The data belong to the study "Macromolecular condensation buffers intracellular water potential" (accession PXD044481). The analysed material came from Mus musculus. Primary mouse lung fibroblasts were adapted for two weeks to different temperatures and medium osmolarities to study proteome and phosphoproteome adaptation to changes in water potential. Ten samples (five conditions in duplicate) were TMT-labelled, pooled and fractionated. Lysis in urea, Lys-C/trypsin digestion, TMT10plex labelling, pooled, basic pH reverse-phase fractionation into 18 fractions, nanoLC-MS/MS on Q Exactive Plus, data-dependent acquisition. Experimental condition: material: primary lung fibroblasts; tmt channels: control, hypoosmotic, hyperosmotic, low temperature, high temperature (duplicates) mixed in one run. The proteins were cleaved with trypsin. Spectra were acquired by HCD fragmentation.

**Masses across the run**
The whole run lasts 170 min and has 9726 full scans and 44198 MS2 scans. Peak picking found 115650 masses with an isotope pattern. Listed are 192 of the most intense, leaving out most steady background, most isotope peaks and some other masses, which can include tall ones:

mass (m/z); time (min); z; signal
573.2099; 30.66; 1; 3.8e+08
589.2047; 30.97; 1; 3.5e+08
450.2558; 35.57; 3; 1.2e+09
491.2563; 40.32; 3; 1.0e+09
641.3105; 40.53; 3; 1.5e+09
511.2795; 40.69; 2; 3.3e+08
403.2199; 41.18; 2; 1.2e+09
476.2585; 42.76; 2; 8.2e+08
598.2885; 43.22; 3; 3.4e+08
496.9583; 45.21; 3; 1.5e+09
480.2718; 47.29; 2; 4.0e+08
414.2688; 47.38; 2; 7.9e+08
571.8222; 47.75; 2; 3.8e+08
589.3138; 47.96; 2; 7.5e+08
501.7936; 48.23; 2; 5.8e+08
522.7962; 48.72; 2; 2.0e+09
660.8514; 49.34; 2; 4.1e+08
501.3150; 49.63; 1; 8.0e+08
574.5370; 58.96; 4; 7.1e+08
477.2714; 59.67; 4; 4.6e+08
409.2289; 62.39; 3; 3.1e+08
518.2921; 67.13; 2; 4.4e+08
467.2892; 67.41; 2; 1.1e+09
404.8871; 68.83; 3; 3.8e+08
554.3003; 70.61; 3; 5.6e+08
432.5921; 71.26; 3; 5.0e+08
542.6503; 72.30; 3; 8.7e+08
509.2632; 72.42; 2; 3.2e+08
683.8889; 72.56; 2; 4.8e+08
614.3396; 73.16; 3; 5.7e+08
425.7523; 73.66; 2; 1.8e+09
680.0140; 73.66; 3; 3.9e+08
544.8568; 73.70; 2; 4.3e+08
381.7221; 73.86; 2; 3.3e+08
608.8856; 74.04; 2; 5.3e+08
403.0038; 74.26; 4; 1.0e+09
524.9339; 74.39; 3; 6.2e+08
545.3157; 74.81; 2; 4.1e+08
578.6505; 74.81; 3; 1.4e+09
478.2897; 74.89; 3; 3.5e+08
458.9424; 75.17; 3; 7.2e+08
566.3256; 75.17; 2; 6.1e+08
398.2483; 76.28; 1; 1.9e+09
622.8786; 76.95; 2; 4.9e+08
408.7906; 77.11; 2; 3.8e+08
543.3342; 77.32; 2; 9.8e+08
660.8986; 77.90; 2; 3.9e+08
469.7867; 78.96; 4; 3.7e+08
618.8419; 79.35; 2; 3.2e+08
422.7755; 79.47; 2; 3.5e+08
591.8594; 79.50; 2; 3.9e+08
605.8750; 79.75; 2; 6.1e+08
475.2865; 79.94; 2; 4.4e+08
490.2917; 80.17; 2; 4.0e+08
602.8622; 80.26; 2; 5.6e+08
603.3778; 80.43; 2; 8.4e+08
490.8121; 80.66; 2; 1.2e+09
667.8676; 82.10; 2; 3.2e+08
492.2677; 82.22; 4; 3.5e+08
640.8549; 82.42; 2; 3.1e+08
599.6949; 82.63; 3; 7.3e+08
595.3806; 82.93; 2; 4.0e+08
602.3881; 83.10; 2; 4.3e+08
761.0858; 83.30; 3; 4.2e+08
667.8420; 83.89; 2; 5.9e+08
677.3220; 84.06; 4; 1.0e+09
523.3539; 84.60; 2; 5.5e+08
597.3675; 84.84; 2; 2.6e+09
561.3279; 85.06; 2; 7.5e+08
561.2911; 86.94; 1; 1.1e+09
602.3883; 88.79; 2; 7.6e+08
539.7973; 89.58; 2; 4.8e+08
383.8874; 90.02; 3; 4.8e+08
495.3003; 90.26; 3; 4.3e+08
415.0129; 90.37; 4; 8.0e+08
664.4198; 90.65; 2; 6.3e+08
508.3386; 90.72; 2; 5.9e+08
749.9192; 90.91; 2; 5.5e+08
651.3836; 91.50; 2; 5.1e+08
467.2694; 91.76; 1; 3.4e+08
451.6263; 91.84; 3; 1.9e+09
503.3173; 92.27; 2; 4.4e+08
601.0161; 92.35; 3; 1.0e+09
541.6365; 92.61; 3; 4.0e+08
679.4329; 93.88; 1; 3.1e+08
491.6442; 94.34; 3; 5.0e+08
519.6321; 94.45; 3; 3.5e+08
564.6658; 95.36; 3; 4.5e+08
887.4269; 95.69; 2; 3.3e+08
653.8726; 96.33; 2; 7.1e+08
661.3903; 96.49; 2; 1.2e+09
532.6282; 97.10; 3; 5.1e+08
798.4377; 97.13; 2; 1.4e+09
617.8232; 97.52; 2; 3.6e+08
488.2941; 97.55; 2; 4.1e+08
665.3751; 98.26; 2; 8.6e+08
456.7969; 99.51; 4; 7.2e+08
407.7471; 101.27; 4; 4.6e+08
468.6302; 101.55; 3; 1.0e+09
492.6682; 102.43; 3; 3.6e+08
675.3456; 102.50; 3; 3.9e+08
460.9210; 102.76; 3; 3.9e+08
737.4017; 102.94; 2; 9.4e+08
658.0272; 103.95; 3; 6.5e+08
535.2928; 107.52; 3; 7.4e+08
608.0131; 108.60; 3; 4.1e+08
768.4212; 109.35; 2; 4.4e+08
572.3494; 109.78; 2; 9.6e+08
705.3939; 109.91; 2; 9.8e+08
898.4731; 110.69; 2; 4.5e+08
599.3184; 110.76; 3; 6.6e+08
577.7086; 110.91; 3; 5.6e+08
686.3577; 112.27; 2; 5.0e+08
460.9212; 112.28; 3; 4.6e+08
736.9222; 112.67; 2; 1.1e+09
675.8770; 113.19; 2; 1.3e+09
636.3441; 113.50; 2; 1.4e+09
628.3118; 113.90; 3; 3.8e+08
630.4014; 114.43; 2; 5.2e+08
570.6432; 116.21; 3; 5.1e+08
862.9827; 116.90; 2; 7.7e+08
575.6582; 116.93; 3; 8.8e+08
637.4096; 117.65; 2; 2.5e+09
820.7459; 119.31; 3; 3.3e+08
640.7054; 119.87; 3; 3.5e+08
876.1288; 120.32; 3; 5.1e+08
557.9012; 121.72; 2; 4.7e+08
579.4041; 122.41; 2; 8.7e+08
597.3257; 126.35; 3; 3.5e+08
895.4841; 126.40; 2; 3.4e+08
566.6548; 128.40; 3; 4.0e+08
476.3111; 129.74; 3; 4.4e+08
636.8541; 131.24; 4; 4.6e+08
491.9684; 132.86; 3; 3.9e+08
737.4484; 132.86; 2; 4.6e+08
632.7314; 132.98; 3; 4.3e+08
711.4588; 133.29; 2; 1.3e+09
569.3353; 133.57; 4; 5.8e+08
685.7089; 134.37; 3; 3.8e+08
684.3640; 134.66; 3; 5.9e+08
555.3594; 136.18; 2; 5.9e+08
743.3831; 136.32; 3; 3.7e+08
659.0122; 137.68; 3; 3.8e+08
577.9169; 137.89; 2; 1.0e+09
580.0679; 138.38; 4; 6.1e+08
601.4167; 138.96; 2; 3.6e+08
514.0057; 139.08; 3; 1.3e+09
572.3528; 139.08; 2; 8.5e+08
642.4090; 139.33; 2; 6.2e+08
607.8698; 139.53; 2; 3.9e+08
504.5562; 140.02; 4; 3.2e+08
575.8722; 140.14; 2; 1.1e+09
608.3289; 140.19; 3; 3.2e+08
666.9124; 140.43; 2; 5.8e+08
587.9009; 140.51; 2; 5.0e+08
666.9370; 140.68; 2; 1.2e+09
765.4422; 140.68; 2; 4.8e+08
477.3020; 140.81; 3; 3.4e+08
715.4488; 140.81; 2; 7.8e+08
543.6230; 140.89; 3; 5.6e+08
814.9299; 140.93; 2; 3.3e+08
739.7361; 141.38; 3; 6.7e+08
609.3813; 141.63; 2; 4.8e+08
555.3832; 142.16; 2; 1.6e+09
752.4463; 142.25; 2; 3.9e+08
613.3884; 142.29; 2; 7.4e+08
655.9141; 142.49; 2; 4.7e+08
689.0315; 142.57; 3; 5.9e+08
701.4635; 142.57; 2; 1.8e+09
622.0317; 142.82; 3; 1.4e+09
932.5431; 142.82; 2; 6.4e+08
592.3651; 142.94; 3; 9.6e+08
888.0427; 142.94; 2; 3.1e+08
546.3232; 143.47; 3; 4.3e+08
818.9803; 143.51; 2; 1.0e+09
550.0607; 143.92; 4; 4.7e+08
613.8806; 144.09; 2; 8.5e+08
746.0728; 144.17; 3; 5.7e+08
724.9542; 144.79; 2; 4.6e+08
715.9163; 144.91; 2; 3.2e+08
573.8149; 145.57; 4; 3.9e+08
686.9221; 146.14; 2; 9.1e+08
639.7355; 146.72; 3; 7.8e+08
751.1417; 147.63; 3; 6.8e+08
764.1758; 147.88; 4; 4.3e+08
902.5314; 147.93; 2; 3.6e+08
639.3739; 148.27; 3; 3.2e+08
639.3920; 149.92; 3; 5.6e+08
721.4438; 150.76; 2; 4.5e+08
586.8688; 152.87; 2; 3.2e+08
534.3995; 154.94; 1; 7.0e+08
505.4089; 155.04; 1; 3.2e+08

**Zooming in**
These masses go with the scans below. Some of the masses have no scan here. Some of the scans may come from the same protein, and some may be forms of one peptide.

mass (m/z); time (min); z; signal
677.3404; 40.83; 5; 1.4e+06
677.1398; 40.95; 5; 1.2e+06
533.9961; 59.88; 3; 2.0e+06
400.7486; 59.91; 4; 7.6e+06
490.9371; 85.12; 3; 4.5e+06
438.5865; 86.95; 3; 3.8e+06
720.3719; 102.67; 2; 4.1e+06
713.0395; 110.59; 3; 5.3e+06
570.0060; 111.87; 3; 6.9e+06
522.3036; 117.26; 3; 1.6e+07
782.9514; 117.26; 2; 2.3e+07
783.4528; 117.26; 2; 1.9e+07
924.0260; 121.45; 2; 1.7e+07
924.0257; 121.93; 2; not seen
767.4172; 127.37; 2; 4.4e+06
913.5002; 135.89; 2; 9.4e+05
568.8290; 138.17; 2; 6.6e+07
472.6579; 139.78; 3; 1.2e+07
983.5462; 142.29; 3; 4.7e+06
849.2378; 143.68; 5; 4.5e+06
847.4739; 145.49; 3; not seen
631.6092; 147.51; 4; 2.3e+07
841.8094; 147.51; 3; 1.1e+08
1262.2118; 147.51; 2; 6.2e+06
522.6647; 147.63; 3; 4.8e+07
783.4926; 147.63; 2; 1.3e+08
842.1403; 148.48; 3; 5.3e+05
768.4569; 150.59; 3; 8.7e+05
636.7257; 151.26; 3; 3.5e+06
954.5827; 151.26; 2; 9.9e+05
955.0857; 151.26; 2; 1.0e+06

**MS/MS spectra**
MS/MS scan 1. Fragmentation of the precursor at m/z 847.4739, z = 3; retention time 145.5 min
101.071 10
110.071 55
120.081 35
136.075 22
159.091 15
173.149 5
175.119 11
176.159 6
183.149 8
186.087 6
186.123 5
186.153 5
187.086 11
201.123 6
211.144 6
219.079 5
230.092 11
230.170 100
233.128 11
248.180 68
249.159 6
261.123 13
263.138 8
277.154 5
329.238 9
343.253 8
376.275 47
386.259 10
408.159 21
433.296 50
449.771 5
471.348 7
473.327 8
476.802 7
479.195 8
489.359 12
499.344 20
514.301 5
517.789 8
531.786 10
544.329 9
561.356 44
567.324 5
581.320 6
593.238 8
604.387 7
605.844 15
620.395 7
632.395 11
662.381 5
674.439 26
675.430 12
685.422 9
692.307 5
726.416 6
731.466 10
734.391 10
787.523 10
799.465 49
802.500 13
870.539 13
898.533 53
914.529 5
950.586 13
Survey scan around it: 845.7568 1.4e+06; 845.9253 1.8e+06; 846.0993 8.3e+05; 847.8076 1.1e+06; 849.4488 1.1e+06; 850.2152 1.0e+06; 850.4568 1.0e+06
Peptide call: [+229.1629]-VGIWNVPYM[+15.9949]ANVYLIQGK[+229.1629] with an M+1 precursor - 0.75; alternatively [+229.1629]-VGIWNVP[+15.9949]YMANVYLIQGK[+229.1629] with an M+1 precursor - 0.15; alternatively [+229.1629]-VGIWNVPYM[+15.9949]AN[+0.9840]VYLIQGK[+229.1629] - 0.05
Assigned peaks (top candidate):
whole tag 230.170
b6 898.533
y2 433.296
b5 799.465
y1 376.275
y3 561.356
y4 674.439
Y immonium 136.075
internal PYM[+15.9949] 408.159
b3 499.344
W immonium 159.091
a6 870.539
y6 950.586
y5 787.523
b2 386.259
Q immonium 101.071
b1 329.238
y3-NH3 544.329
b4 685.422
internal PYM[+15.9949]A 479.195
internal PYM[+15.9949]AN 593.238
a3 471.348
internal PYM[+15.9949]ANV 692.307

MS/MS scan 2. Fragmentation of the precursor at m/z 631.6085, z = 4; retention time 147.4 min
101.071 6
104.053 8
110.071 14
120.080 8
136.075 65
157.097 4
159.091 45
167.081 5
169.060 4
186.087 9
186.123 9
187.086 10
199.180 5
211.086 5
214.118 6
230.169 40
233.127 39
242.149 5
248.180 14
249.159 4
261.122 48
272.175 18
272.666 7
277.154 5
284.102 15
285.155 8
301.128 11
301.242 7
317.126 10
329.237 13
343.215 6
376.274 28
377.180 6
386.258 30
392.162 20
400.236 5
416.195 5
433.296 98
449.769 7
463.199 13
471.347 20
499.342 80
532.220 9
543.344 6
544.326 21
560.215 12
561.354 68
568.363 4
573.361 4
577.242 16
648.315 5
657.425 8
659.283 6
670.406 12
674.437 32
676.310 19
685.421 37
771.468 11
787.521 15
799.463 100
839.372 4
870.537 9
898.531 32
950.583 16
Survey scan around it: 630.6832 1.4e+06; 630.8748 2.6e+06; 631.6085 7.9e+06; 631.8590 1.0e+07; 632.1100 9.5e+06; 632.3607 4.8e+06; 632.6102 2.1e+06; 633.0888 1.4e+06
Peptide call: [+229.1629]-VGIWNVPYMANVYLIQGK[+229.1629] - 0.99
Assigned peaks:
b5 799.463
y2 433.296
b3 499.342
y3 561.354
Y immonium 136.075
internal PY 261.122
W immonium 159.091
whole tag 230.169
internal PY-CO 233.127
b4 685.421
b6 898.531
y4 674.437
b2 386.258
y1 376.274
y3-NH3 544.326
internal PYM 392.162
a3 471.347
internal PYMANV 676.310
y6 950.583
internal PYMAN 577.242
y5 787.521
internal PYMA 463.199
b1 329.237
internal WN 301.128
a5 771.468
internal MAN 317.126
a6 870.537
internal NV-CO 186.123
internal AN 186.087
M immonium 104.053
a4 657.425
internal ANV 285.155
a1 301.242
y3-NH3++ 272.666
Q immonium 101.071
y3-H2O 543.344
internal NV 214.118
internal NVY 377.180
internal IQ 242.149
internal YL 277.154
internal MANV 416.195
internal YL-CO 249.159

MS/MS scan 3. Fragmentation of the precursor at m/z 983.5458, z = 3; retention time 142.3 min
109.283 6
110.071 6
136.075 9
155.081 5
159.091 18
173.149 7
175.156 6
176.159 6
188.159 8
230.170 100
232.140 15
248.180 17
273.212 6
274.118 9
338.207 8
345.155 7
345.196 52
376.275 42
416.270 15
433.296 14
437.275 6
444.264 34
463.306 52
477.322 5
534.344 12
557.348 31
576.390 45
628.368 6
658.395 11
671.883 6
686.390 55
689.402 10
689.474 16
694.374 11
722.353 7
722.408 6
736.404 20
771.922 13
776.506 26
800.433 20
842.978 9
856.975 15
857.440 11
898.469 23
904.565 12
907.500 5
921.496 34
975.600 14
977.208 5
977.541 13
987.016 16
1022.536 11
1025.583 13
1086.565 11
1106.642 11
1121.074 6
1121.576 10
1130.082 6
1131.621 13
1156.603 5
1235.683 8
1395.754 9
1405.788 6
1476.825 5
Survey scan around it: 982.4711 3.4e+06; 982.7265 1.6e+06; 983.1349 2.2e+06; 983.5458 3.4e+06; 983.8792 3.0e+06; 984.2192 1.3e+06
Peptide call: [+229.1629]-DVLEPDK[+229.1629]SEAGLEMAQSILSK[+229.1629] with an M+1 precursor - 0.99
Assigned peaks:
whole tag 230.170
b4 686.390
y2 463.306
b1 345.196
y3 576.390
y1 376.275
b2 444.264
b13++ 921.496
b3 557.348
y5 776.506
b6 898.469
b9++ 736.404
b11++ 800.433
b14++ 987.016
y4 689.474
a2 416.270
b12++ 856.975
y7 975.600
y17++ 1131.621
y15++ 1025.583
parent-NH3+++ 977.541
b10++ 771.922
y6 904.565
b15++ 1022.536
b16++ 1086.565
a4 658.395
y8 1106.642
b17-NH3++ 1121.576
y9 1235.683
b7++ 628.368
b17-H2O++ 1121.074
b17++ 1130.082
b8++ 671.883
y11 1405.788
y12 1476.825
parent-H2O+++ 977.208

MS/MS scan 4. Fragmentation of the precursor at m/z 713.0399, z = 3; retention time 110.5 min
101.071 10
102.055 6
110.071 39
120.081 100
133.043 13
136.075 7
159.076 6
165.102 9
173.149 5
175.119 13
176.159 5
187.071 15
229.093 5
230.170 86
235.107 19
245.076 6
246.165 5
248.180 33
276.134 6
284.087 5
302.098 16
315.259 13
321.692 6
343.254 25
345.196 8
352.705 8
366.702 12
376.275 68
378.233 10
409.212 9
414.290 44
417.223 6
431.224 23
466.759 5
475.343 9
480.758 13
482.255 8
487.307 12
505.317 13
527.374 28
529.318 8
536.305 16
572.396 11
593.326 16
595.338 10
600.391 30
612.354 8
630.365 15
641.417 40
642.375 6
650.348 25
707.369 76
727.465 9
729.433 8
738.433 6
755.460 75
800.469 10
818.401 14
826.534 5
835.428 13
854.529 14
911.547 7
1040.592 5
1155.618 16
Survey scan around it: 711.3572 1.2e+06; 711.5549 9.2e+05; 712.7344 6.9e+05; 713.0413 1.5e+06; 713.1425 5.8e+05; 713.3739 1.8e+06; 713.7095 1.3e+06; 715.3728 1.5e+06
Peptide call: [+229.1629]-IALNNVGEDFQGGGC[+57.0215]K[+229.1629] - 0.99
Assigned peaks:
F immonium 120.081
whole tag 230.170
y5 707.369
b5 755.460
y1 376.275
b2 414.290
b4 641.417
b3 527.374
b1 343.254
y4 650.348
y3 593.326
b9 1155.618
y2 536.305
internal GED 302.098
internal GE 187.071
y6-NH3 818.401
b6 854.529
y6 835.428
a1 315.259
C(cam) immonium 133.043
Q immonium 101.071
a5 727.465
b7 911.547
E immonium 102.055
internal FQ 276.134
internal GE-CO 159.076
b5-NH3 738.433
internal ED 245.076
internal GED-H2O 284.087
a6 826.534
b8 1040.592
internal NN 229.093

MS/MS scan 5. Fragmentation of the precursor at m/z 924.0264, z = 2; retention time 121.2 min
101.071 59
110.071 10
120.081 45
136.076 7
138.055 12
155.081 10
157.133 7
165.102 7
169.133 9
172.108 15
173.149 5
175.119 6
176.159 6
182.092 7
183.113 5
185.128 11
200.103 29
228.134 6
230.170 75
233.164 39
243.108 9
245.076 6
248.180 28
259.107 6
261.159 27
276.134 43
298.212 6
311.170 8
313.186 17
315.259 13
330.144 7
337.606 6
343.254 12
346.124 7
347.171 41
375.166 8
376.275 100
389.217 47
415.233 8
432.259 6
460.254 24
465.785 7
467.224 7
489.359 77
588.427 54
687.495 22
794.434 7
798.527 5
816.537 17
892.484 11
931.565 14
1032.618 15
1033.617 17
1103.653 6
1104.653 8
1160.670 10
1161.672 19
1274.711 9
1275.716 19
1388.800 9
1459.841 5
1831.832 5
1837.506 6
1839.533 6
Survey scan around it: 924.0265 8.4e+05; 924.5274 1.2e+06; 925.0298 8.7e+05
Peptide call: IFQALNGATDEVVLK[+229.1629] - 0.99
Assigned peaks:
y1 376.275
y2 489.359
whole tag 230.170
Q immonium 101.071
y3 588.427
b3 389.217
F immonium 120.081
internal FQ 276.134
internal FQA 347.171
a2 233.164
internal QA 200.103
b2 261.159
b4 460.254
y4 687.495
y7 iso1 1033.617
internal QAL 313.186
y5 816.537
internal QA-CO 172.108
y7 1032.618
y6 931.565
internal AL 185.128
y9 1160.670
y10 1274.711
internal NGA 243.108
y8 iso1 1104.653
internal AL-CO 157.133
internal TDE 346.124
a4 432.259
internal LN 228.134
y8 1103.653
internal DE 245.076
y5-H2O 798.527

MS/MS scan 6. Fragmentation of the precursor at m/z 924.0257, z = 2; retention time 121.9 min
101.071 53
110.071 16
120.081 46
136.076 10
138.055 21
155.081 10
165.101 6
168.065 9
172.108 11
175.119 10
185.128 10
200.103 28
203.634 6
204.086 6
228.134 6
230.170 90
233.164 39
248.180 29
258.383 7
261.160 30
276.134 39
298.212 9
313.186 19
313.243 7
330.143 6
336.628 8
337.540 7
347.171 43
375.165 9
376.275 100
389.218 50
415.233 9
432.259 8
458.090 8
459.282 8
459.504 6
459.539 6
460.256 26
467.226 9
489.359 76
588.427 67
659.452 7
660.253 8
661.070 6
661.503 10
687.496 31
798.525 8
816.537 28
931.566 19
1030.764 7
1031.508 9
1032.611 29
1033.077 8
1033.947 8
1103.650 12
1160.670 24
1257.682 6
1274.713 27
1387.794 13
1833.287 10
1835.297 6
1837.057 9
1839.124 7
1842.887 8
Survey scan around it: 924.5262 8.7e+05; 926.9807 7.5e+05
Same precursor as scan 5. The peaks in common include scan 5's y3, y4, y5, y6, y7, y8, y9 and y10.
Peptide call: IFQALNGATDEVVLK[+229.1629] - 0.99
Assigned peaks:
y1 376.275
whole tag 230.170
y2 489.359
y3 588.427
Q immonium 101.071
b3 389.218
F immonium 120.081
internal FQA 347.171
internal FQ 276.134
a2 233.164
y4 687.496
b2 261.160
y7 1032.611
y5 816.537
internal QA 200.103
y10 1274.713
b4 460.256
y9 1160.670
internal QAL 313.186
y6 931.566
y11 1387.794
y8 1103.650
internal QA-CO 172.108
internal AL 185.128
b10 1031.508
y5-H2O 798.525
a4 432.259
y10-NH3 1257.682
internal LN 228.134

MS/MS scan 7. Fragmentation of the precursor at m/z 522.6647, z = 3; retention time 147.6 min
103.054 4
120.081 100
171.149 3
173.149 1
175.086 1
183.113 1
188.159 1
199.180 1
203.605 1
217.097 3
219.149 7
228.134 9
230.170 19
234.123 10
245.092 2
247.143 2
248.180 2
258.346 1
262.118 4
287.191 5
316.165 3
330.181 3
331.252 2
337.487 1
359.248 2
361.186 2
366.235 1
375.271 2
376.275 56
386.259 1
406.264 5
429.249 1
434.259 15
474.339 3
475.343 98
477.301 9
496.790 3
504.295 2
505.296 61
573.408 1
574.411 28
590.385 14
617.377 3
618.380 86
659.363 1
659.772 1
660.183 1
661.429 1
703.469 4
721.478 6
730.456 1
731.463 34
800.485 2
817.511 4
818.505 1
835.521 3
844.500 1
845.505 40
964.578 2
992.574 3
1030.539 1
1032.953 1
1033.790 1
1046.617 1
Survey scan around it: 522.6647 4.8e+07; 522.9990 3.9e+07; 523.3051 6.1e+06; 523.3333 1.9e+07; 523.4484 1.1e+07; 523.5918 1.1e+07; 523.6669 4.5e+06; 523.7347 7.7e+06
Peptide call: [+229.1629]-GFALLNFVVK[+229.1629] - 0.99
Assigned peaks:
F immonium 120.081
y2 475.343
b4 618.380
b3 505.296
y1 376.275
b6 845.505
b5 731.463
y3 574.411
whole tag 230.170
b2 434.259
a4 590.385
internal NF-CO 234.123
internal LN 228.134
a3 477.301
internal FV-CO 219.149
y4 721.478
a2 406.264
b1 287.191
a6 817.511
y4-H2O 703.469
internal NF 262.118
y5 835.521
b7 992.574
a7 964.578
y1-NH3 359.248
internal FV 247.143
internal NFV 361.186

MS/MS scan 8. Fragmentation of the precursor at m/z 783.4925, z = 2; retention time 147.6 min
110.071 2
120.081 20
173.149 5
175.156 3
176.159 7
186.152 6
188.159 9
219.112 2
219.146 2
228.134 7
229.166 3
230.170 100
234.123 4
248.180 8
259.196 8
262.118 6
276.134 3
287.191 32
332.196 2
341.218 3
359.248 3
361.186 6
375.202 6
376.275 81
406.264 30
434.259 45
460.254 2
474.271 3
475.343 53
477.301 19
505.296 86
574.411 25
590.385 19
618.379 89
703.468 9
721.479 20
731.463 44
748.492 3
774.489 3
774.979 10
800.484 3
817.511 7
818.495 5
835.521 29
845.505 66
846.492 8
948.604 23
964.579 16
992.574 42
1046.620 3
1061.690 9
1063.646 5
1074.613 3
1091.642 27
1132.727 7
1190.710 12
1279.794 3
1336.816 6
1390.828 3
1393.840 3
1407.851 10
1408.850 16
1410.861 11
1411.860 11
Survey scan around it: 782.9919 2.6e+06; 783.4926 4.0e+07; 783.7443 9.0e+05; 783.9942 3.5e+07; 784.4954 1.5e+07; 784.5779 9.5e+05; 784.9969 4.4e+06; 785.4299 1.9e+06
Same neutral mass as scan 7, at another charge and at about the same time. Recurring here: that scan's b5, b6, b7, y1, y2, y3, y4 and y5.
Peptide call: [+229.1629]-GFALLNFVVK[+229.1629] - 0.99
Assigned peaks:
whole tag 230.170
b4 618.379
b3 505.296
y1 376.275
b6 845.505
y2 475.343
b2 434.259
b5 731.463
b7 992.574
b1 287.191
a2 406.264
y5 835.521
b8 1091.642
y3 574.411
y6 948.604
F immonium 120.081
y4 721.479
a4 590.385
a3 477.301
a7 964.579
b9 1190.710
parent-NH3++ 774.979
y7 1061.690
y4-H2O 703.468
a1 259.196
y8 1132.727
internal LN 228.134
a6 817.511
internal LNF 375.202
internal NF 262.118
internal NFV 361.186
a8 1063.646
y5-NH3 818.495
internal NF-CO 234.123
internal LNFV 474.271
y9 1279.794
internal LLN 341.218
y1-NH3 359.248
b8-NH3 1074.613
parent-H2O++ 774.489
internal FAL 332.196
internal FA 219.112
internal NFVV 460.254

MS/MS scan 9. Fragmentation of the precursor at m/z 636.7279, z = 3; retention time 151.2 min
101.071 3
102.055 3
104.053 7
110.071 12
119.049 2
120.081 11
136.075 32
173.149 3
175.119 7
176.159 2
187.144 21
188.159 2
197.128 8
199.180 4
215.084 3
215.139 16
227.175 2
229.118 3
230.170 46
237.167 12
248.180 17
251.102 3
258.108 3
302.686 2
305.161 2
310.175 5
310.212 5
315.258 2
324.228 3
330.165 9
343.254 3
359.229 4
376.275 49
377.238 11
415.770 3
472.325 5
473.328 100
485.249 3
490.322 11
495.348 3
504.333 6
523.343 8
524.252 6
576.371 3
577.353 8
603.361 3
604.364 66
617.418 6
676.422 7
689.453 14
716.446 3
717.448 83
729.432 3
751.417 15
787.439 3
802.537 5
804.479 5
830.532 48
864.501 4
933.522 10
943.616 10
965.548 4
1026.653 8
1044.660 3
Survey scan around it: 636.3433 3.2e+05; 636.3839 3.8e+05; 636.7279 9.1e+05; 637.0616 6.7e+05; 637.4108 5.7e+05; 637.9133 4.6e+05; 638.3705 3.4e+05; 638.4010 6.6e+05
Peptide call: [+229.1629]-FLNLLLTLDYPK[+229.1629] - 0.90
Assigned peaks:
y2 473.328
b4 717.448
b3 604.364
y1 376.275
b5 830.532
whole tag 230.170
Y immonium 136.075
internal LT-CO 187.144
internal LT 215.139
y4 751.417
a4 689.453
y2++ 237.167
F immonium 120.081
b2 490.322
b1 377.238
b6 943.616
internal TLD 330.165
b7-H2O 1026.653
internal LT-H2O 197.128
a5 802.537
y6 965.548
y5 864.501
internal LL-CO 199.180
a3 576.371
internal LD 229.118
b7 1044.660
internal LL 227.175

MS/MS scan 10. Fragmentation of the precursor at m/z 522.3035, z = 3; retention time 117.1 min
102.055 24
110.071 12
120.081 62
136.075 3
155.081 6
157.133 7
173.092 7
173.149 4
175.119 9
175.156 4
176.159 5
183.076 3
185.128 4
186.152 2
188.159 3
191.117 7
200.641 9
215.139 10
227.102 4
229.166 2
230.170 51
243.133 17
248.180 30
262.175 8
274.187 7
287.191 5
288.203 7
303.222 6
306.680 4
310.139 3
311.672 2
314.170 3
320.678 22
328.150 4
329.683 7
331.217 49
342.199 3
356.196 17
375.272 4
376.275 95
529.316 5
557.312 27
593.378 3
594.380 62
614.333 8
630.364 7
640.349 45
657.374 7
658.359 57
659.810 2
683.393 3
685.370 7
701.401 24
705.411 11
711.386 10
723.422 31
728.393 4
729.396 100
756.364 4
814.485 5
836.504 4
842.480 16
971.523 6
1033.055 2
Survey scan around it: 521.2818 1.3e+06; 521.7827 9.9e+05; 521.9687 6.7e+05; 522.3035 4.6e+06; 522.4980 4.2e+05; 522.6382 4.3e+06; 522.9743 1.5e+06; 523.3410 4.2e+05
Peptide call: [+229.1629]-TPETALEAFK[+229.1629] - 0.99
Assigned peaks:
b5 729.396
y1 376.275
y3 594.380
F immonium 120.081
b4 658.359
whole tag 230.170
b1 331.217
b4-H2O 640.349
y4 723.422
b3 557.312
E immonium 102.055
a5 701.401
internal LE 243.133
b6 842.480
y4-H2O 705.411
b5-H2O 711.386
internal LE-CO 215.139
y2++ 262.175
internal AL-CO 157.133
a4 630.364
internal TA 173.092
a1 303.222
b7 971.523
internal TA-H2O 155.081
a6 814.485
a3 529.316
internal AL 185.128
y5 836.504
internal PET 328.150
internal PE 227.102
internal PET-H2O 310.139
internal ALE 314.170

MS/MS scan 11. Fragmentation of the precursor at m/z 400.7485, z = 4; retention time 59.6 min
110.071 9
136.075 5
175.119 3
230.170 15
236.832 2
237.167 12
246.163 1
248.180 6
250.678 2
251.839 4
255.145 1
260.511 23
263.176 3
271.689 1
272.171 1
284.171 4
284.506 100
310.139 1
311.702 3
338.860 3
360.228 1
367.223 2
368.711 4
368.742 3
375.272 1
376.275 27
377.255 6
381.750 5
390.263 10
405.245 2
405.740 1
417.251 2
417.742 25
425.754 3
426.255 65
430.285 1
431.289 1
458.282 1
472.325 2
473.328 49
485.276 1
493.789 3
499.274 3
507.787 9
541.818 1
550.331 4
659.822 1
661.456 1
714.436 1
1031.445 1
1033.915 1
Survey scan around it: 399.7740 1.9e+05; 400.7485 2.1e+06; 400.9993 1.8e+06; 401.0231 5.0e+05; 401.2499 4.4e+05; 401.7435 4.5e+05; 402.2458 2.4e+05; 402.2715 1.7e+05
Peptide call: [+229.1629]-RRPPDYIPK[+229.1629] - 0.98
Assigned peaks:
b5+++ 284.506
b5++ 426.255
y2 473.328
y1 376.275
b5-NH3++ 417.742
whole tag 230.170
y2++ 237.167
b6++ 507.787
Y immonium 136.075
b6+++ 338.860
b3-NH3++ 311.702
b6-NH3++ 499.274
b2-NH3++ 263.176
b4++ 368.742
b5-H2O++ 417.251
b2++ 271.689
internal PPD 310.139
b4-NH3++ 360.228
b4+++ 246.163

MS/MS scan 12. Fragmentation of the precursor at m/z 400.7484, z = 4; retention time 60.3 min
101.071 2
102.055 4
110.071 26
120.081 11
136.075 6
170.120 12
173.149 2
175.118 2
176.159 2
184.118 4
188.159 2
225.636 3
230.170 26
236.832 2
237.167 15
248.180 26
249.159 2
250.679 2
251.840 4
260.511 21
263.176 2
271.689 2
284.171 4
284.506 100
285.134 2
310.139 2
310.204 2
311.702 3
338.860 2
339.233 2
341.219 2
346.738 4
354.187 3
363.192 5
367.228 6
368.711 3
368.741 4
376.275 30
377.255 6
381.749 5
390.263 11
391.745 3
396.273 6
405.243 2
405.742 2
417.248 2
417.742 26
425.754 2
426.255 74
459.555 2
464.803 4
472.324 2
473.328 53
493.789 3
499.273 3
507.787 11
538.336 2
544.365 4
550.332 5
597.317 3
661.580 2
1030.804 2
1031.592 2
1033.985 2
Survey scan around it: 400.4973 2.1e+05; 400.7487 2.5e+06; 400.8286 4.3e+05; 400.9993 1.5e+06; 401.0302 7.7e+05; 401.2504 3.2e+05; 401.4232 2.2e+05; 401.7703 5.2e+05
The same precursor as scan 11. Recurring here: that scan's b4++, b5++, b5+++, b6++, b6+++, y1, y2 and y2++.
Peptide call: [+229.1629]-RRPPDYIPK[+229.1629] - 0.98
Assigned peaks:
b5+++ 284.506
b5++ 426.255
y2 473.328
y1 376.275
b5-NH3++ 417.742
whole tag 230.170
y2++ 237.167
b6++ 507.787
Y immonium 136.075
b4++ 368.741
b3-NH3++ 311.702
b6-NH3++ 499.273
b5-H2O++ 417.248
b6+++ 338.860
b2++ 271.689
internal PPD 310.139
b2-NH3++ 263.176

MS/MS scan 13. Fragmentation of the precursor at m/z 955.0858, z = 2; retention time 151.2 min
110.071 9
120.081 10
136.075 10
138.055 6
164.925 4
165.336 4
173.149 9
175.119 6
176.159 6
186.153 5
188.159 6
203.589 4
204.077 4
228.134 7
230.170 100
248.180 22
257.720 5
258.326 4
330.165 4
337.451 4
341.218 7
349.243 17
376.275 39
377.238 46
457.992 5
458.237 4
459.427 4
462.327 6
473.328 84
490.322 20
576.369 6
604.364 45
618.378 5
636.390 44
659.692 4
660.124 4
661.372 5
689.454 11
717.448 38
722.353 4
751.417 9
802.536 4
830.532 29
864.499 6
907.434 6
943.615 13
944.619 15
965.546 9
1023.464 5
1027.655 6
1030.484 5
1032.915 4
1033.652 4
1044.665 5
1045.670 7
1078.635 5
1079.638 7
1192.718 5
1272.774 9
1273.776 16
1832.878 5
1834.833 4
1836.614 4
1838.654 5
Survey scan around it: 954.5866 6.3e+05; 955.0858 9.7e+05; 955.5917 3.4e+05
Peptide call: [+229.1629]-FLNLLLTLDYPK[+229.1629] with an M+1 precursor - 0.99
Assigned peaks:
whole tag 230.170
y2 473.328
b1 377.238
b3 604.364
y3 636.390
y1 376.275
b4 717.448
b5 830.532
b2 490.322
a1 349.243
b9 iso1 1273.776
b6 iso1 944.619
b6 943.615
a4 689.454
F immonium 120.081
Y immonium 136.075
y6 965.546
y4 751.417
b9 1272.774
y7 iso1 1079.638
internal LN 228.134
b7 iso1 1045.670
internal LNL 341.218
a2 462.327
y5 864.499
a3 576.369
y3-H2O 618.378
b7 1044.665
y7 1078.635
internal TLD 330.165
a5 802.536

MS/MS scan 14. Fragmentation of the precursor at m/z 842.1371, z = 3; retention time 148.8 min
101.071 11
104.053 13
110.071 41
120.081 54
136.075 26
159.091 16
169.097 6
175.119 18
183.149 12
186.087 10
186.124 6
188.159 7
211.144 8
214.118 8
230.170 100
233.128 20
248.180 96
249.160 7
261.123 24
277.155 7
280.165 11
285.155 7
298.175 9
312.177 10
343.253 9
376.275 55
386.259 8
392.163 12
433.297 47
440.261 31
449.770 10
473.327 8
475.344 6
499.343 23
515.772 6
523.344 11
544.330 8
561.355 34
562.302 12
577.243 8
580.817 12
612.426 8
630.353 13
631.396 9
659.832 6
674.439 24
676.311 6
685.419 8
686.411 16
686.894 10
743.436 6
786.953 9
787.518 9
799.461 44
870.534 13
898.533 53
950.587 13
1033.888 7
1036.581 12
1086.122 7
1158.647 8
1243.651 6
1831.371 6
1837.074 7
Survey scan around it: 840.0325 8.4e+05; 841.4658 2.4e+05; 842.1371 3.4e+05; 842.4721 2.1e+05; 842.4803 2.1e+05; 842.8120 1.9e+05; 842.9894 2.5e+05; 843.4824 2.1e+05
Compared with scan 2, this peptide measures about 0.98 Da heavier. Recurring here: that scan's b5, b6, y1, y2, y3, y4, y5 and y6.
Peptide call: [+229.1629]-VGIWNVPYMAN[+0.9840]VYLIQGK[+229.1629] - 0.85; alternatively something else - 0.15
Assigned peaks:
whole tag 230.170
y1 376.275
b6 898.533
y2 433.297
b5 799.461
y3 561.355
Y immonium 136.075
y4 674.439
b3 499.343
W immonium 159.091
y6 950.587
M immonium 104.053
a6 870.534
internal PYM 392.163
Q immonium 101.071
y5 787.518
b2 386.259
y3-NH3 544.330
b8 1158.647
b4 685.419

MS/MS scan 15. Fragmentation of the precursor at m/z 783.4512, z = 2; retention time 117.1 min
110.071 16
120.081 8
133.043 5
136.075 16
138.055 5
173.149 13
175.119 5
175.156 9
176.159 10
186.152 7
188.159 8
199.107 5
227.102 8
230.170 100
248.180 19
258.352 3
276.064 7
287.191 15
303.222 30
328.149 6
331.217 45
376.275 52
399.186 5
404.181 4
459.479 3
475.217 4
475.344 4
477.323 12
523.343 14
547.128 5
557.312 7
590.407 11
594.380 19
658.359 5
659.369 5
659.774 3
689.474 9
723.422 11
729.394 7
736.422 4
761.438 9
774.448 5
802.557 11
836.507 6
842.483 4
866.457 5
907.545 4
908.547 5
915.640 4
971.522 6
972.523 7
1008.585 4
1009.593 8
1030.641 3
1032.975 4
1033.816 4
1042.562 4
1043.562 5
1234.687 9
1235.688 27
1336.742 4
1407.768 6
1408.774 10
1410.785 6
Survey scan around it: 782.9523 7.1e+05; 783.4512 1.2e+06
Peptide call: [+229.1629]-TPETALEAFK[+229.1629] with an M+1 precursor - 0.99
Assigned peaks:
whole tag 230.170
y1 376.275
b1 331.217
a1 303.222
y9 iso1 1235.688
y3 594.380
y2 523.343
y4 723.422
y9 1234.687
y7 iso1 1009.593
F immonium 120.081
b7 iso1 972.523
b5 729.394
b3 557.312
y5 836.507
internal PET 328.149
b7 971.522
internal PETA 399.186
b4 658.359
y6 iso1 908.547
b8 iso1 1043.562
b6 842.483
y6 907.545
b8 1042.562
y7 1008.585

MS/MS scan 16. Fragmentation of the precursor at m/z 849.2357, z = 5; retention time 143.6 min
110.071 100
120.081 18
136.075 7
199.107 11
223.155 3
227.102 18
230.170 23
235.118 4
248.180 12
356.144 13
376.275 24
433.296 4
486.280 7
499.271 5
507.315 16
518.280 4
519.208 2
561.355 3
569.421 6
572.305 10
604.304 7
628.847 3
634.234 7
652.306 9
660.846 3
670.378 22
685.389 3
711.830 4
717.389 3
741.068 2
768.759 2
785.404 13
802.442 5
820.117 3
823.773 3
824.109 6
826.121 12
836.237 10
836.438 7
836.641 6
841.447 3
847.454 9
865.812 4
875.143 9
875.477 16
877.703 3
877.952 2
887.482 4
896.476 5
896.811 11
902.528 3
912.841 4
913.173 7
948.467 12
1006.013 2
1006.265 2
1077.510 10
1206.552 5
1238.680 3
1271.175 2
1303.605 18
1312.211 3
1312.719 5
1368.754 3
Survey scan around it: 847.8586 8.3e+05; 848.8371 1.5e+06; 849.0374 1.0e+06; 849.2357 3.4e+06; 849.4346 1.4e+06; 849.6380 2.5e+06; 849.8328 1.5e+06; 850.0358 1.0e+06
Peptide call: [+229.1629]-M[+15.9949]ADK[+229.1629]DGDLIATK[+229.1629]EEFTAFLHPEEYDYMK[+229.1629] with an M+2 precursor - 0.99
Assigned peaks:
H immonium 110.071
y1 376.275
whole tag 230.170
y3 670.378
internal PE 227.102
F immonium 120.081
y8 1303.605
y2 507.315
internal PEE 356.144
y4 785.404
y5 948.467
internal PE-CO 199.107
b18+++ iso1 896.811
y6 1077.510
b17+++ 847.454
y8++ 652.306
b7++ 604.304
internal PEEYD 634.234
Y immonium 136.075
b16+++ iso1 824.109
b18+++ 896.476
b3-CH4SO 499.271
y7 1206.552
b5++ 518.280
internal HP 235.118
y9-H2O++ 711.830
b16+++ 823.773
b8++ 660.846
b9++ 717.389
b14+++ 741.068
internal PEEY 519.208

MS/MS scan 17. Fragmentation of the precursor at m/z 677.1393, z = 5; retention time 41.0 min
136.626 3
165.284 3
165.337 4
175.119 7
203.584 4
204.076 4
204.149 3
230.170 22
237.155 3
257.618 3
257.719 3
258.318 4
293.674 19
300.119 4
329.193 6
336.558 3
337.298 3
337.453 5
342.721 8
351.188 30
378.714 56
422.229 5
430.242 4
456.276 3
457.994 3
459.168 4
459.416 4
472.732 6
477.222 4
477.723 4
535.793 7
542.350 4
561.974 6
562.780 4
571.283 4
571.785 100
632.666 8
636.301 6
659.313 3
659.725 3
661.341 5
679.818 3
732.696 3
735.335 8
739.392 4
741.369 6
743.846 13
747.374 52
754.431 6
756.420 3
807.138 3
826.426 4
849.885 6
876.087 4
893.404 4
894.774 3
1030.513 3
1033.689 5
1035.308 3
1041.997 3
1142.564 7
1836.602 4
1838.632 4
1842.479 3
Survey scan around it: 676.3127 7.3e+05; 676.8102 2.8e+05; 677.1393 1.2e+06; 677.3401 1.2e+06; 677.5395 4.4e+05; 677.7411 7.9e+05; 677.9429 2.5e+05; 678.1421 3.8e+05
Peptide call: [+229.1629]-SRPADSPSDPK[+229.1629]SPDQSPTEQDDRTPGR - 0.99
Assigned peaks:
b9++ 571.785
b5++ 378.714
y18+++ 747.374
y6++ 351.188
whole tag 230.170
y5++ 293.674
y13++ 743.846
b14+++ 632.666
y13-NH3++ 735.335
y1 175.119
b9 1142.564
b12+++ 561.974
y3 329.193
y8++ 472.732
internal PSDPK[+229.1629] 754.431
y11++ 636.301
y15++ 849.885
b6++ 422.229
y4 430.242
internal DSP 300.119
y22+++ 876.087
b6-NH3 826.426
b9-H2O++ 562.780
internal PK[+229.1629]S 542.350
y16++ 893.404
b5-NH3 739.392
b2-NH3 456.276
b5 756.420
b2++ 237.155
y12++ 679.818

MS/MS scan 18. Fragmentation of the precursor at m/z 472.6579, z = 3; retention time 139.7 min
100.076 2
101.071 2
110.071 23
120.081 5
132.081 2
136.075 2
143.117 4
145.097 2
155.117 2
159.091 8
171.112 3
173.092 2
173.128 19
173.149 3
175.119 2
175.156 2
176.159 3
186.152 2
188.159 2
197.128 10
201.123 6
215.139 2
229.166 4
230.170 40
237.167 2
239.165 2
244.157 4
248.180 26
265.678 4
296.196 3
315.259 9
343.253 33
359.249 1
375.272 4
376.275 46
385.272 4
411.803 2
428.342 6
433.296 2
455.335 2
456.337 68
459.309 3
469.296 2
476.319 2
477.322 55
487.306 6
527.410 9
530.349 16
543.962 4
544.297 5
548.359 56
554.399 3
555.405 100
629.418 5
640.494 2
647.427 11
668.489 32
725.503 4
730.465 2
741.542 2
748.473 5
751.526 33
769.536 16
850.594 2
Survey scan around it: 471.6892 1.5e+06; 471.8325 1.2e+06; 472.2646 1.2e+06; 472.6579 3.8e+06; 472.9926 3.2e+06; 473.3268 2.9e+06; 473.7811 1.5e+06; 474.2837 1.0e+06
Peptide call: [+229.1629]-LLVITVATK[+229.1629] - 0.65; alternatively [+229.1629]-LLVLTVATK[+229.1629] - 0.30
Assigned peaks (top candidate):
b3 555.405
b2 456.337
y3 548.359
y2 477.322
y1 376.275
whole tag 230.170
b5-H2O 751.526
b1 343.253
b4 668.489
internal TV-CO 173.128
y3-H2O 530.349
b5 769.536
y4 647.427
internal IT-H2O 197.128
a3 527.410
a1 315.259
internal TV 201.123
a2 428.342
y5 748.473
y4-H2O 629.418
internal VA-CO 143.117
y3-H2O++ 265.678
internal VA 171.112
y2-H2O 459.309
a4 640.494
internal AT 173.092
y5-H2O 730.465
internal AT-CO 145.097
internal IT 215.139
y2++ 239.165
a5 741.542
b6-H2O 850.594
y1-NH3 359.249

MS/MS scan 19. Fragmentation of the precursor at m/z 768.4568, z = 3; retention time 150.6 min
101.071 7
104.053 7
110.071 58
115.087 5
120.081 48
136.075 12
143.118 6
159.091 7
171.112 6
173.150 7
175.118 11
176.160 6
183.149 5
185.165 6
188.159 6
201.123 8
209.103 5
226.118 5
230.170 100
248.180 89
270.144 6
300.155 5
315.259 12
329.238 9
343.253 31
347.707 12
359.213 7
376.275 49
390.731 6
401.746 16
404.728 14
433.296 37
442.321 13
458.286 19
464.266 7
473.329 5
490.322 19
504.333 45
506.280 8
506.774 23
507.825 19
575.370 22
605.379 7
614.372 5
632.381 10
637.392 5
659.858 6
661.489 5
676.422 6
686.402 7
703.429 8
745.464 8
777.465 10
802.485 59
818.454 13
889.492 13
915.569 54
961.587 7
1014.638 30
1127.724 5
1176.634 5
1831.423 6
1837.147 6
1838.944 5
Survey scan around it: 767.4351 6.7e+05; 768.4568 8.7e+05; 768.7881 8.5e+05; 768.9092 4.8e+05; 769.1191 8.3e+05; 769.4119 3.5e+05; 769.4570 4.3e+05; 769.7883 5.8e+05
Peptide call: [+229.1629]-SLTTLGLVISSLADQAAGK[+229.1629] - 0.98
Assigned peaks:
whole tag 230.170
b6 802.485
b7 915.569
y1 376.275
y3 504.333
y2 433.296
b8 1014.638
y4 575.370
y6 818.454
y7 889.492
b4 632.381
y5 703.429
b5 745.464
y5-NH3 686.402
Q immonium 101.071
internal LAD 300.155
b9 1127.724
y10 1176.634
b4-H2O 614.372

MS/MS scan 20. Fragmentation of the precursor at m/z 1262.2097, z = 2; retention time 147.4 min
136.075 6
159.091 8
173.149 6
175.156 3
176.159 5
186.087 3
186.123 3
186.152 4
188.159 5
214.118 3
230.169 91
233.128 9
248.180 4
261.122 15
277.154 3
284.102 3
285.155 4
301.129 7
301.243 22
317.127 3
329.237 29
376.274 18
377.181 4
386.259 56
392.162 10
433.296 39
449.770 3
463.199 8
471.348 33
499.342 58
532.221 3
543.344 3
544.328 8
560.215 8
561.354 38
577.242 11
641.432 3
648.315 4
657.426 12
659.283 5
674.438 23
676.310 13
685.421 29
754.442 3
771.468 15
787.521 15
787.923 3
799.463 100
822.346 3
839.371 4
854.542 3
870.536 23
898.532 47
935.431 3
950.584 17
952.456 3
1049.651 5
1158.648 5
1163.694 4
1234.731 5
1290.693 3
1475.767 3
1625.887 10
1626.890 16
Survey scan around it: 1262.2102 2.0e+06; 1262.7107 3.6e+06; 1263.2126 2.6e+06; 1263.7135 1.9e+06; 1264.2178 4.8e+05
Same neutral mass as scan 2, in a different charge state and at about the same time. The peaks in common include that scan's b5, b6, y1, y2, y3, y4, y5 and y6.
Peptide call: [+229.1629]-VGIWNVPYMANVYLIQGK[+229.1629] - 0.99
Assigned peaks:
b5 799.463
whole tag 230.169
b3 499.342
b2 386.259
b6 898.532
y2 433.296
y3 561.354
a3 471.348
b1 329.237
b4 685.421
y4 674.438
a6 870.536
a1 301.243
y1 376.274
y6 950.584
y12 iso1 1626.890
a5 771.468
y5 787.521
internal PY 261.122
internal PYMANV 676.310
a4 657.426
internal PYMAN 577.242
y12 1625.887
internal PYM 392.162
internal PY-CO 233.128
W immonium 159.091
y3-NH3 544.328
internal PYMA 463.199
internal WN 301.129
Y immonium 136.075
b8 1158.648
y7 1049.651
y9 1234.731
y8 1163.694
internal NVY 377.181
internal ANV 285.155
internal MAN 317.127
internal NV 214.118
y3-H2O 543.344
internal NV-CO 186.123
internal AN 186.087
internal YL 277.154

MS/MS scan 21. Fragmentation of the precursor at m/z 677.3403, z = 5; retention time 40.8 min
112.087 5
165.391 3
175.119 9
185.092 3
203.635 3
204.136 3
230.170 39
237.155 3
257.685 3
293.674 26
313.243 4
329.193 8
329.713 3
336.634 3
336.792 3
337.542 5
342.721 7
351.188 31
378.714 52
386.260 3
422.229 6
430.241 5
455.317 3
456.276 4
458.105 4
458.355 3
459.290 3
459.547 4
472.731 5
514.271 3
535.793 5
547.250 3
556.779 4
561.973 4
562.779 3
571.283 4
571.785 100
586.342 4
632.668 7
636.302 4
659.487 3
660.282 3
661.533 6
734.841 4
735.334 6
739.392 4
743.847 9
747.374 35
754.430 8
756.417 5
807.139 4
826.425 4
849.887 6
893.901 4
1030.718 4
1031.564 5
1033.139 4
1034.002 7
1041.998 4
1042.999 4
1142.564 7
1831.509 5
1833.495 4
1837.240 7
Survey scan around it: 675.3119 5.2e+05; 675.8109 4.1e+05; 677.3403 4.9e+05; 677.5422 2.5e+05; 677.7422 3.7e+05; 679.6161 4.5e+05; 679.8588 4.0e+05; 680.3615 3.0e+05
Peptide call: [+229.1629]-SRPADSPSDPK[+229.1629]SPDQSPTEQDDRTPGR with an M+1 precursor - 0.99
Assigned peaks:
b9++ 571.785
b5++ 378.714
whole tag 230.170
y18+++ 747.374
y6++ 351.188
y5++ 293.674
y13++ 743.847
y1 175.119
internal PSDPK[+229.1629] 754.430
y3 329.193
b14+++ 632.668
b9 1142.564
b6++ 422.229
y13-NH3++ 735.334
y15++ 849.887
y8++ 472.731
y4 430.241
R-NH3 immonium 112.087
b5 756.417
b6-NH3 826.425
y5 586.342
y11++ 636.302
b5-NH3 739.392
b2-NH3 456.276
b12+++ 561.973
y13-H2O++ 734.841
b2++ 237.155
b9-H2O++ 562.779
b8++ 514.271
internal PK[+229.1629] 455.317
internal SP 185.092

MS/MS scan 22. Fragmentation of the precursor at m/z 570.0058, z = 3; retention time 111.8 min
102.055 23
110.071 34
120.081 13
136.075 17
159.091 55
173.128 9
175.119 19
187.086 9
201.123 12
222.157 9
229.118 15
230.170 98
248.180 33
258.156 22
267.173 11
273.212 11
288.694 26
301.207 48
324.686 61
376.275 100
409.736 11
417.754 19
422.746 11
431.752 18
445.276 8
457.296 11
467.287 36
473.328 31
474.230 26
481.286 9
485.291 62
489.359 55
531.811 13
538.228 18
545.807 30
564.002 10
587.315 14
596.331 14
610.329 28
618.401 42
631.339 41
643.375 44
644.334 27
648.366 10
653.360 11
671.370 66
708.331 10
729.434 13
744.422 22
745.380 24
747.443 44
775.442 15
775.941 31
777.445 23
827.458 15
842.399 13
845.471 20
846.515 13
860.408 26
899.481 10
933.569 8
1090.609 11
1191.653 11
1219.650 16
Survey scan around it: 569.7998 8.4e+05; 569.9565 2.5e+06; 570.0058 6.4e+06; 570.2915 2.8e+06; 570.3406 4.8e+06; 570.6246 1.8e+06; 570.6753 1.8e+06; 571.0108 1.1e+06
Peptide call: [+229.1629]-FRDLTVEELK[+229.1629] - 0.99
Assigned peaks:
y1 376.275
whole tag 230.170
b3++ 324.686
y2 489.359
y4 747.443
y3 618.401
b3-NH3 631.339
b7++ 545.807
b8++ 610.329
E immonium 102.055
b4-NH3 744.422
b5-NH3 845.471
b5++ 431.752
b8 1219.650
F immonium 120.081
y5 846.515
y4-H2O 729.434
a8 1191.653
b5-H2O++ 422.746
b7 1090.609
b2++ 267.173
parent-H2O+++ 564.002
b3 648.366
b6++ 481.286
Likely co-fragmented peptide: [+229.1629]-APSWIDTGLSEM[+15.9949]R, 3+, precursor 569.96. Ions: y1 175.119, b3 485.291, y4 538.228, b4 671.370, y6 708.331, b6 899.481

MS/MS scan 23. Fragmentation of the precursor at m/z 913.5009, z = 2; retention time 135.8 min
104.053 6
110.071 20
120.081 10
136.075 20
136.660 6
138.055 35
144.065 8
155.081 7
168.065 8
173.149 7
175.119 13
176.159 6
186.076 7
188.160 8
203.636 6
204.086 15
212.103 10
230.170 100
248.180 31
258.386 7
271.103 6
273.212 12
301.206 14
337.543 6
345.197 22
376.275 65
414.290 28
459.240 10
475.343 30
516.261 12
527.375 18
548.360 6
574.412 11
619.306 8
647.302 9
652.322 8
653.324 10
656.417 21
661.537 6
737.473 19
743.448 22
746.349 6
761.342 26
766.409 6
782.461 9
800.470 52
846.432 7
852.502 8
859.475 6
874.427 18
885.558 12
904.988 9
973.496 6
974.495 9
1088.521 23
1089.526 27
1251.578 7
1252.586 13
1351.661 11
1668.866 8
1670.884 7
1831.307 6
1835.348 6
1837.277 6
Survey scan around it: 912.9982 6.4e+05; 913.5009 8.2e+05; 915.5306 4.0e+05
Peptide call: [+229.1629]-DNGMNLVDYVVK[+229.1629] with an M+1 precursor - 0.99
Assigned peaks:
whole tag 230.170
y1 376.275
y2 475.343
b8 iso1 1089.526
b5 761.342
b8 1088.521
b1 345.197
Y immonium 136.075
y4 737.473
b6 874.427
b9 iso1 1252.586
b3 516.261
y3 574.412
b2 459.240
b7 iso1 974.495
b4 647.302
y5 852.502
a4 619.306
a6 846.432
b9 1251.578
M immonium 104.053
b7 973.496

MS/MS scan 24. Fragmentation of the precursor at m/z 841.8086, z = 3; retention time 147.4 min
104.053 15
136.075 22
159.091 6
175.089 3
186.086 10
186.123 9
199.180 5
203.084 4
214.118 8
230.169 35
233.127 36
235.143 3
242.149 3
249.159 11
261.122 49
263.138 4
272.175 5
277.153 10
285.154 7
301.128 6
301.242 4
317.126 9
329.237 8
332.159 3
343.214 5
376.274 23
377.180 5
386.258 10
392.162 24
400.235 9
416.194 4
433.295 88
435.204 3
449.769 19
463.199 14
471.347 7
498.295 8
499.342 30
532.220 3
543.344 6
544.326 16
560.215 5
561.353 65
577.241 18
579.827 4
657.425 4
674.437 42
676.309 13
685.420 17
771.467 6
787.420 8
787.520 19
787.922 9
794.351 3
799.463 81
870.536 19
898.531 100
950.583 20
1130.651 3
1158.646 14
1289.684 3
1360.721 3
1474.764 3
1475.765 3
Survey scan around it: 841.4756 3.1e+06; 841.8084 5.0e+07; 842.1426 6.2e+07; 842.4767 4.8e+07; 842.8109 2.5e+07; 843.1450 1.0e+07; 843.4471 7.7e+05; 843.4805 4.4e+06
Same neutral mass as scan 20, at another charge and at about the same time. Shared peaks include that scan's b6, b8, y1, y2, y3, y4, y5 and y6.
Peptide call: [+229.1629]-VGIWNVPYMANVYLIQGK[+229.1629] - 0.99
Assigned peaks:
b6 898.531
y2 433.295
b5 799.463
y3 561.353
internal PY 261.122
y4 674.437
internal PY-CO 233.127
whole tag 230.169
b3 499.342
internal PYM 392.162
y1 376.274
Y immonium 136.075
y6 950.583
a6 870.536
y5 787.520
internal PYMAN 577.241
b4 685.420
y3-NH3 544.326
M immonium 104.053
b8 1158.646
internal PYMA 463.199
internal PYMANV 676.309
internal YL-CO 249.159
b2 386.258
internal AN 186.086
internal YL 277.153
internal MAN 317.126
internal NV-CO 186.123
internal NV 214.118
b1 329.237
a3 471.347
internal ANV 285.154
y3-H2O 543.344
a5 771.467
W immonium 159.091
internal WN 301.128
internal NVY 377.180
internal VY 263.138
internal MA 203.084
internal MANV 416.194
a1 301.242
a4 657.425
b9 1289.684
b11 iso1 1475.765
internal VY-CO 235.143
b11 1474.764
b10 1360.721
a8 1130.651
internal IQ 242.149
internal MA-CO 175.089

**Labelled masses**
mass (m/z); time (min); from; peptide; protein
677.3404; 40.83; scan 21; [+229.1629]-SRPADSPSDPK[+229.1629]SPDQSPTEQDDRTPGR with an M+1 precursor; Fmn1
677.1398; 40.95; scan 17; [+229.1629]-SRPADSPSDPK[+229.1629]SPDQSPTEQDDRTPGR; Fmn1
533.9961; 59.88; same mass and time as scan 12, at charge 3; [+229.1629]-RRPPDYIPK[+229.1629]; Afdn
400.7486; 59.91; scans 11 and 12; [+229.1629]-RRPPDYIPK[+229.1629]; Afdn
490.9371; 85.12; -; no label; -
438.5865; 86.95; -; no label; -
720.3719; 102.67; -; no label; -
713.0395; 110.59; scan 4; [+229.1629]-IALNNVGEDFQGGGC[+57.0215]K[+229.1629]; Plod2
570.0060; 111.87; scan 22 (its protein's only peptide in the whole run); [+229.1629]-FRDLTVEELK[+229.1629]; Uevld (rests on one peptide)
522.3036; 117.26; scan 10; [+229.1629]-TPETALEAFK[+229.1629]; Fmn1
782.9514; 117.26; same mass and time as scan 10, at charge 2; [+229.1629]-TPETALEAFK[+229.1629]; Fmn1
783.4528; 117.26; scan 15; [+229.1629]-TPETALEAFK[+229.1629] with an M+1 precursor; Fmn1
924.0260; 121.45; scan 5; IFQALNGATDEVVLK[+229.1629]; Plod2
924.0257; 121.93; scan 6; IFQALNGATDEVVLK[+229.1629]; Plod2
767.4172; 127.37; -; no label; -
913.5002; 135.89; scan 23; [+229.1629]-DNGMNLVDYVVK[+229.1629] with an M+1 precursor; Fmn1 (or a close relative)
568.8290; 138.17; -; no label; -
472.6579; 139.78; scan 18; [+229.1629]-LLVITVATK[+229.1629] (I or L uncertain); Plod2 (or a close relative)
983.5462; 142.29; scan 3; [+229.1629]-DVLEPDK[+229.1629]SEAGLEMAQSILSK[+229.1629] with an M+1 precursor; Fmn1
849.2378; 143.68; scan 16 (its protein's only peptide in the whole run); [+229.1629]-M[+15.9949]ADK[+229.1629]DGDLIATK[+229.1629]EEFTAFLHPEEYDYMK[+229.1629] with an M+2 precursor; Calu (rests on one peptide)
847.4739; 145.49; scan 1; [+229.1629]-VGIWNVPYM[+15.9949]ANVYLIQGK[+229.1629] with an M+1 precursor (modification uncertain); Plod2
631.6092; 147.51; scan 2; [+229.1629]-VGIWNVPYMANVYLIQGK[+229.1629]; Plod2
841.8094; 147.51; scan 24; [+229.1629]-VGIWNVPYMANVYLIQGK[+229.1629]; Plod2
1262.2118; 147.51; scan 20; [+229.1629]-VGIWNVPYMANVYLIQGK[+229.1629]; Plod2
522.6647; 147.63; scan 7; [+229.1629]-GFALLNFVVK[+229.1629]; Plod2
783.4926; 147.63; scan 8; [+229.1629]-GFALLNFVVK[+229.1629]; Plod2
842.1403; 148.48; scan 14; [+229.1629]-VGIWNVPYMAN[+0.9840]VYLIQGK[+229.1629]; Plod2
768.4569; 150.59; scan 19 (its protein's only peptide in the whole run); [+229.1629]-SLTTLGLVISSLADQAAGK[+229.1629]; Kif13a (rests on one peptide)
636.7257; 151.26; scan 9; [+229.1629]-FLNLLLTLDYPK[+229.1629]; Plod2
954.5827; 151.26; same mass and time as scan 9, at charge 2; [+229.1629]-FLNLLLTLDYPK[+229.1629]; Plod2
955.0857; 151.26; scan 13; [+229.1629]-FLNLLLTLDYPK[+229.1629] with an M+1 precursor; Plod2

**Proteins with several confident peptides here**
- Scans 1, 2, 4, 5, 6, 7, 8, 9, 13, 14, 18, 20 and 24: 6 peptides of Procollagen-lysine,2-oxoglutarate 5-dioxygenase 2 (Plod2, Q9R0B9). These scans cover residues 39-47, 218-232, 314-325, 453-470, 645-654 and 676-691 of its 737 residues. 1 of the peptides could also come from a close relative.
- Scans 3, 10, 15, 17, 21 and 23: 4 peptides of Isoform 5 of Formin-1 (Fmn1, Q05860-5). These scans cover residues 12-32, 396-405, 446-472 and 1004-1015 of its 1204 residues. 1 of the peptides could also come from a close relative.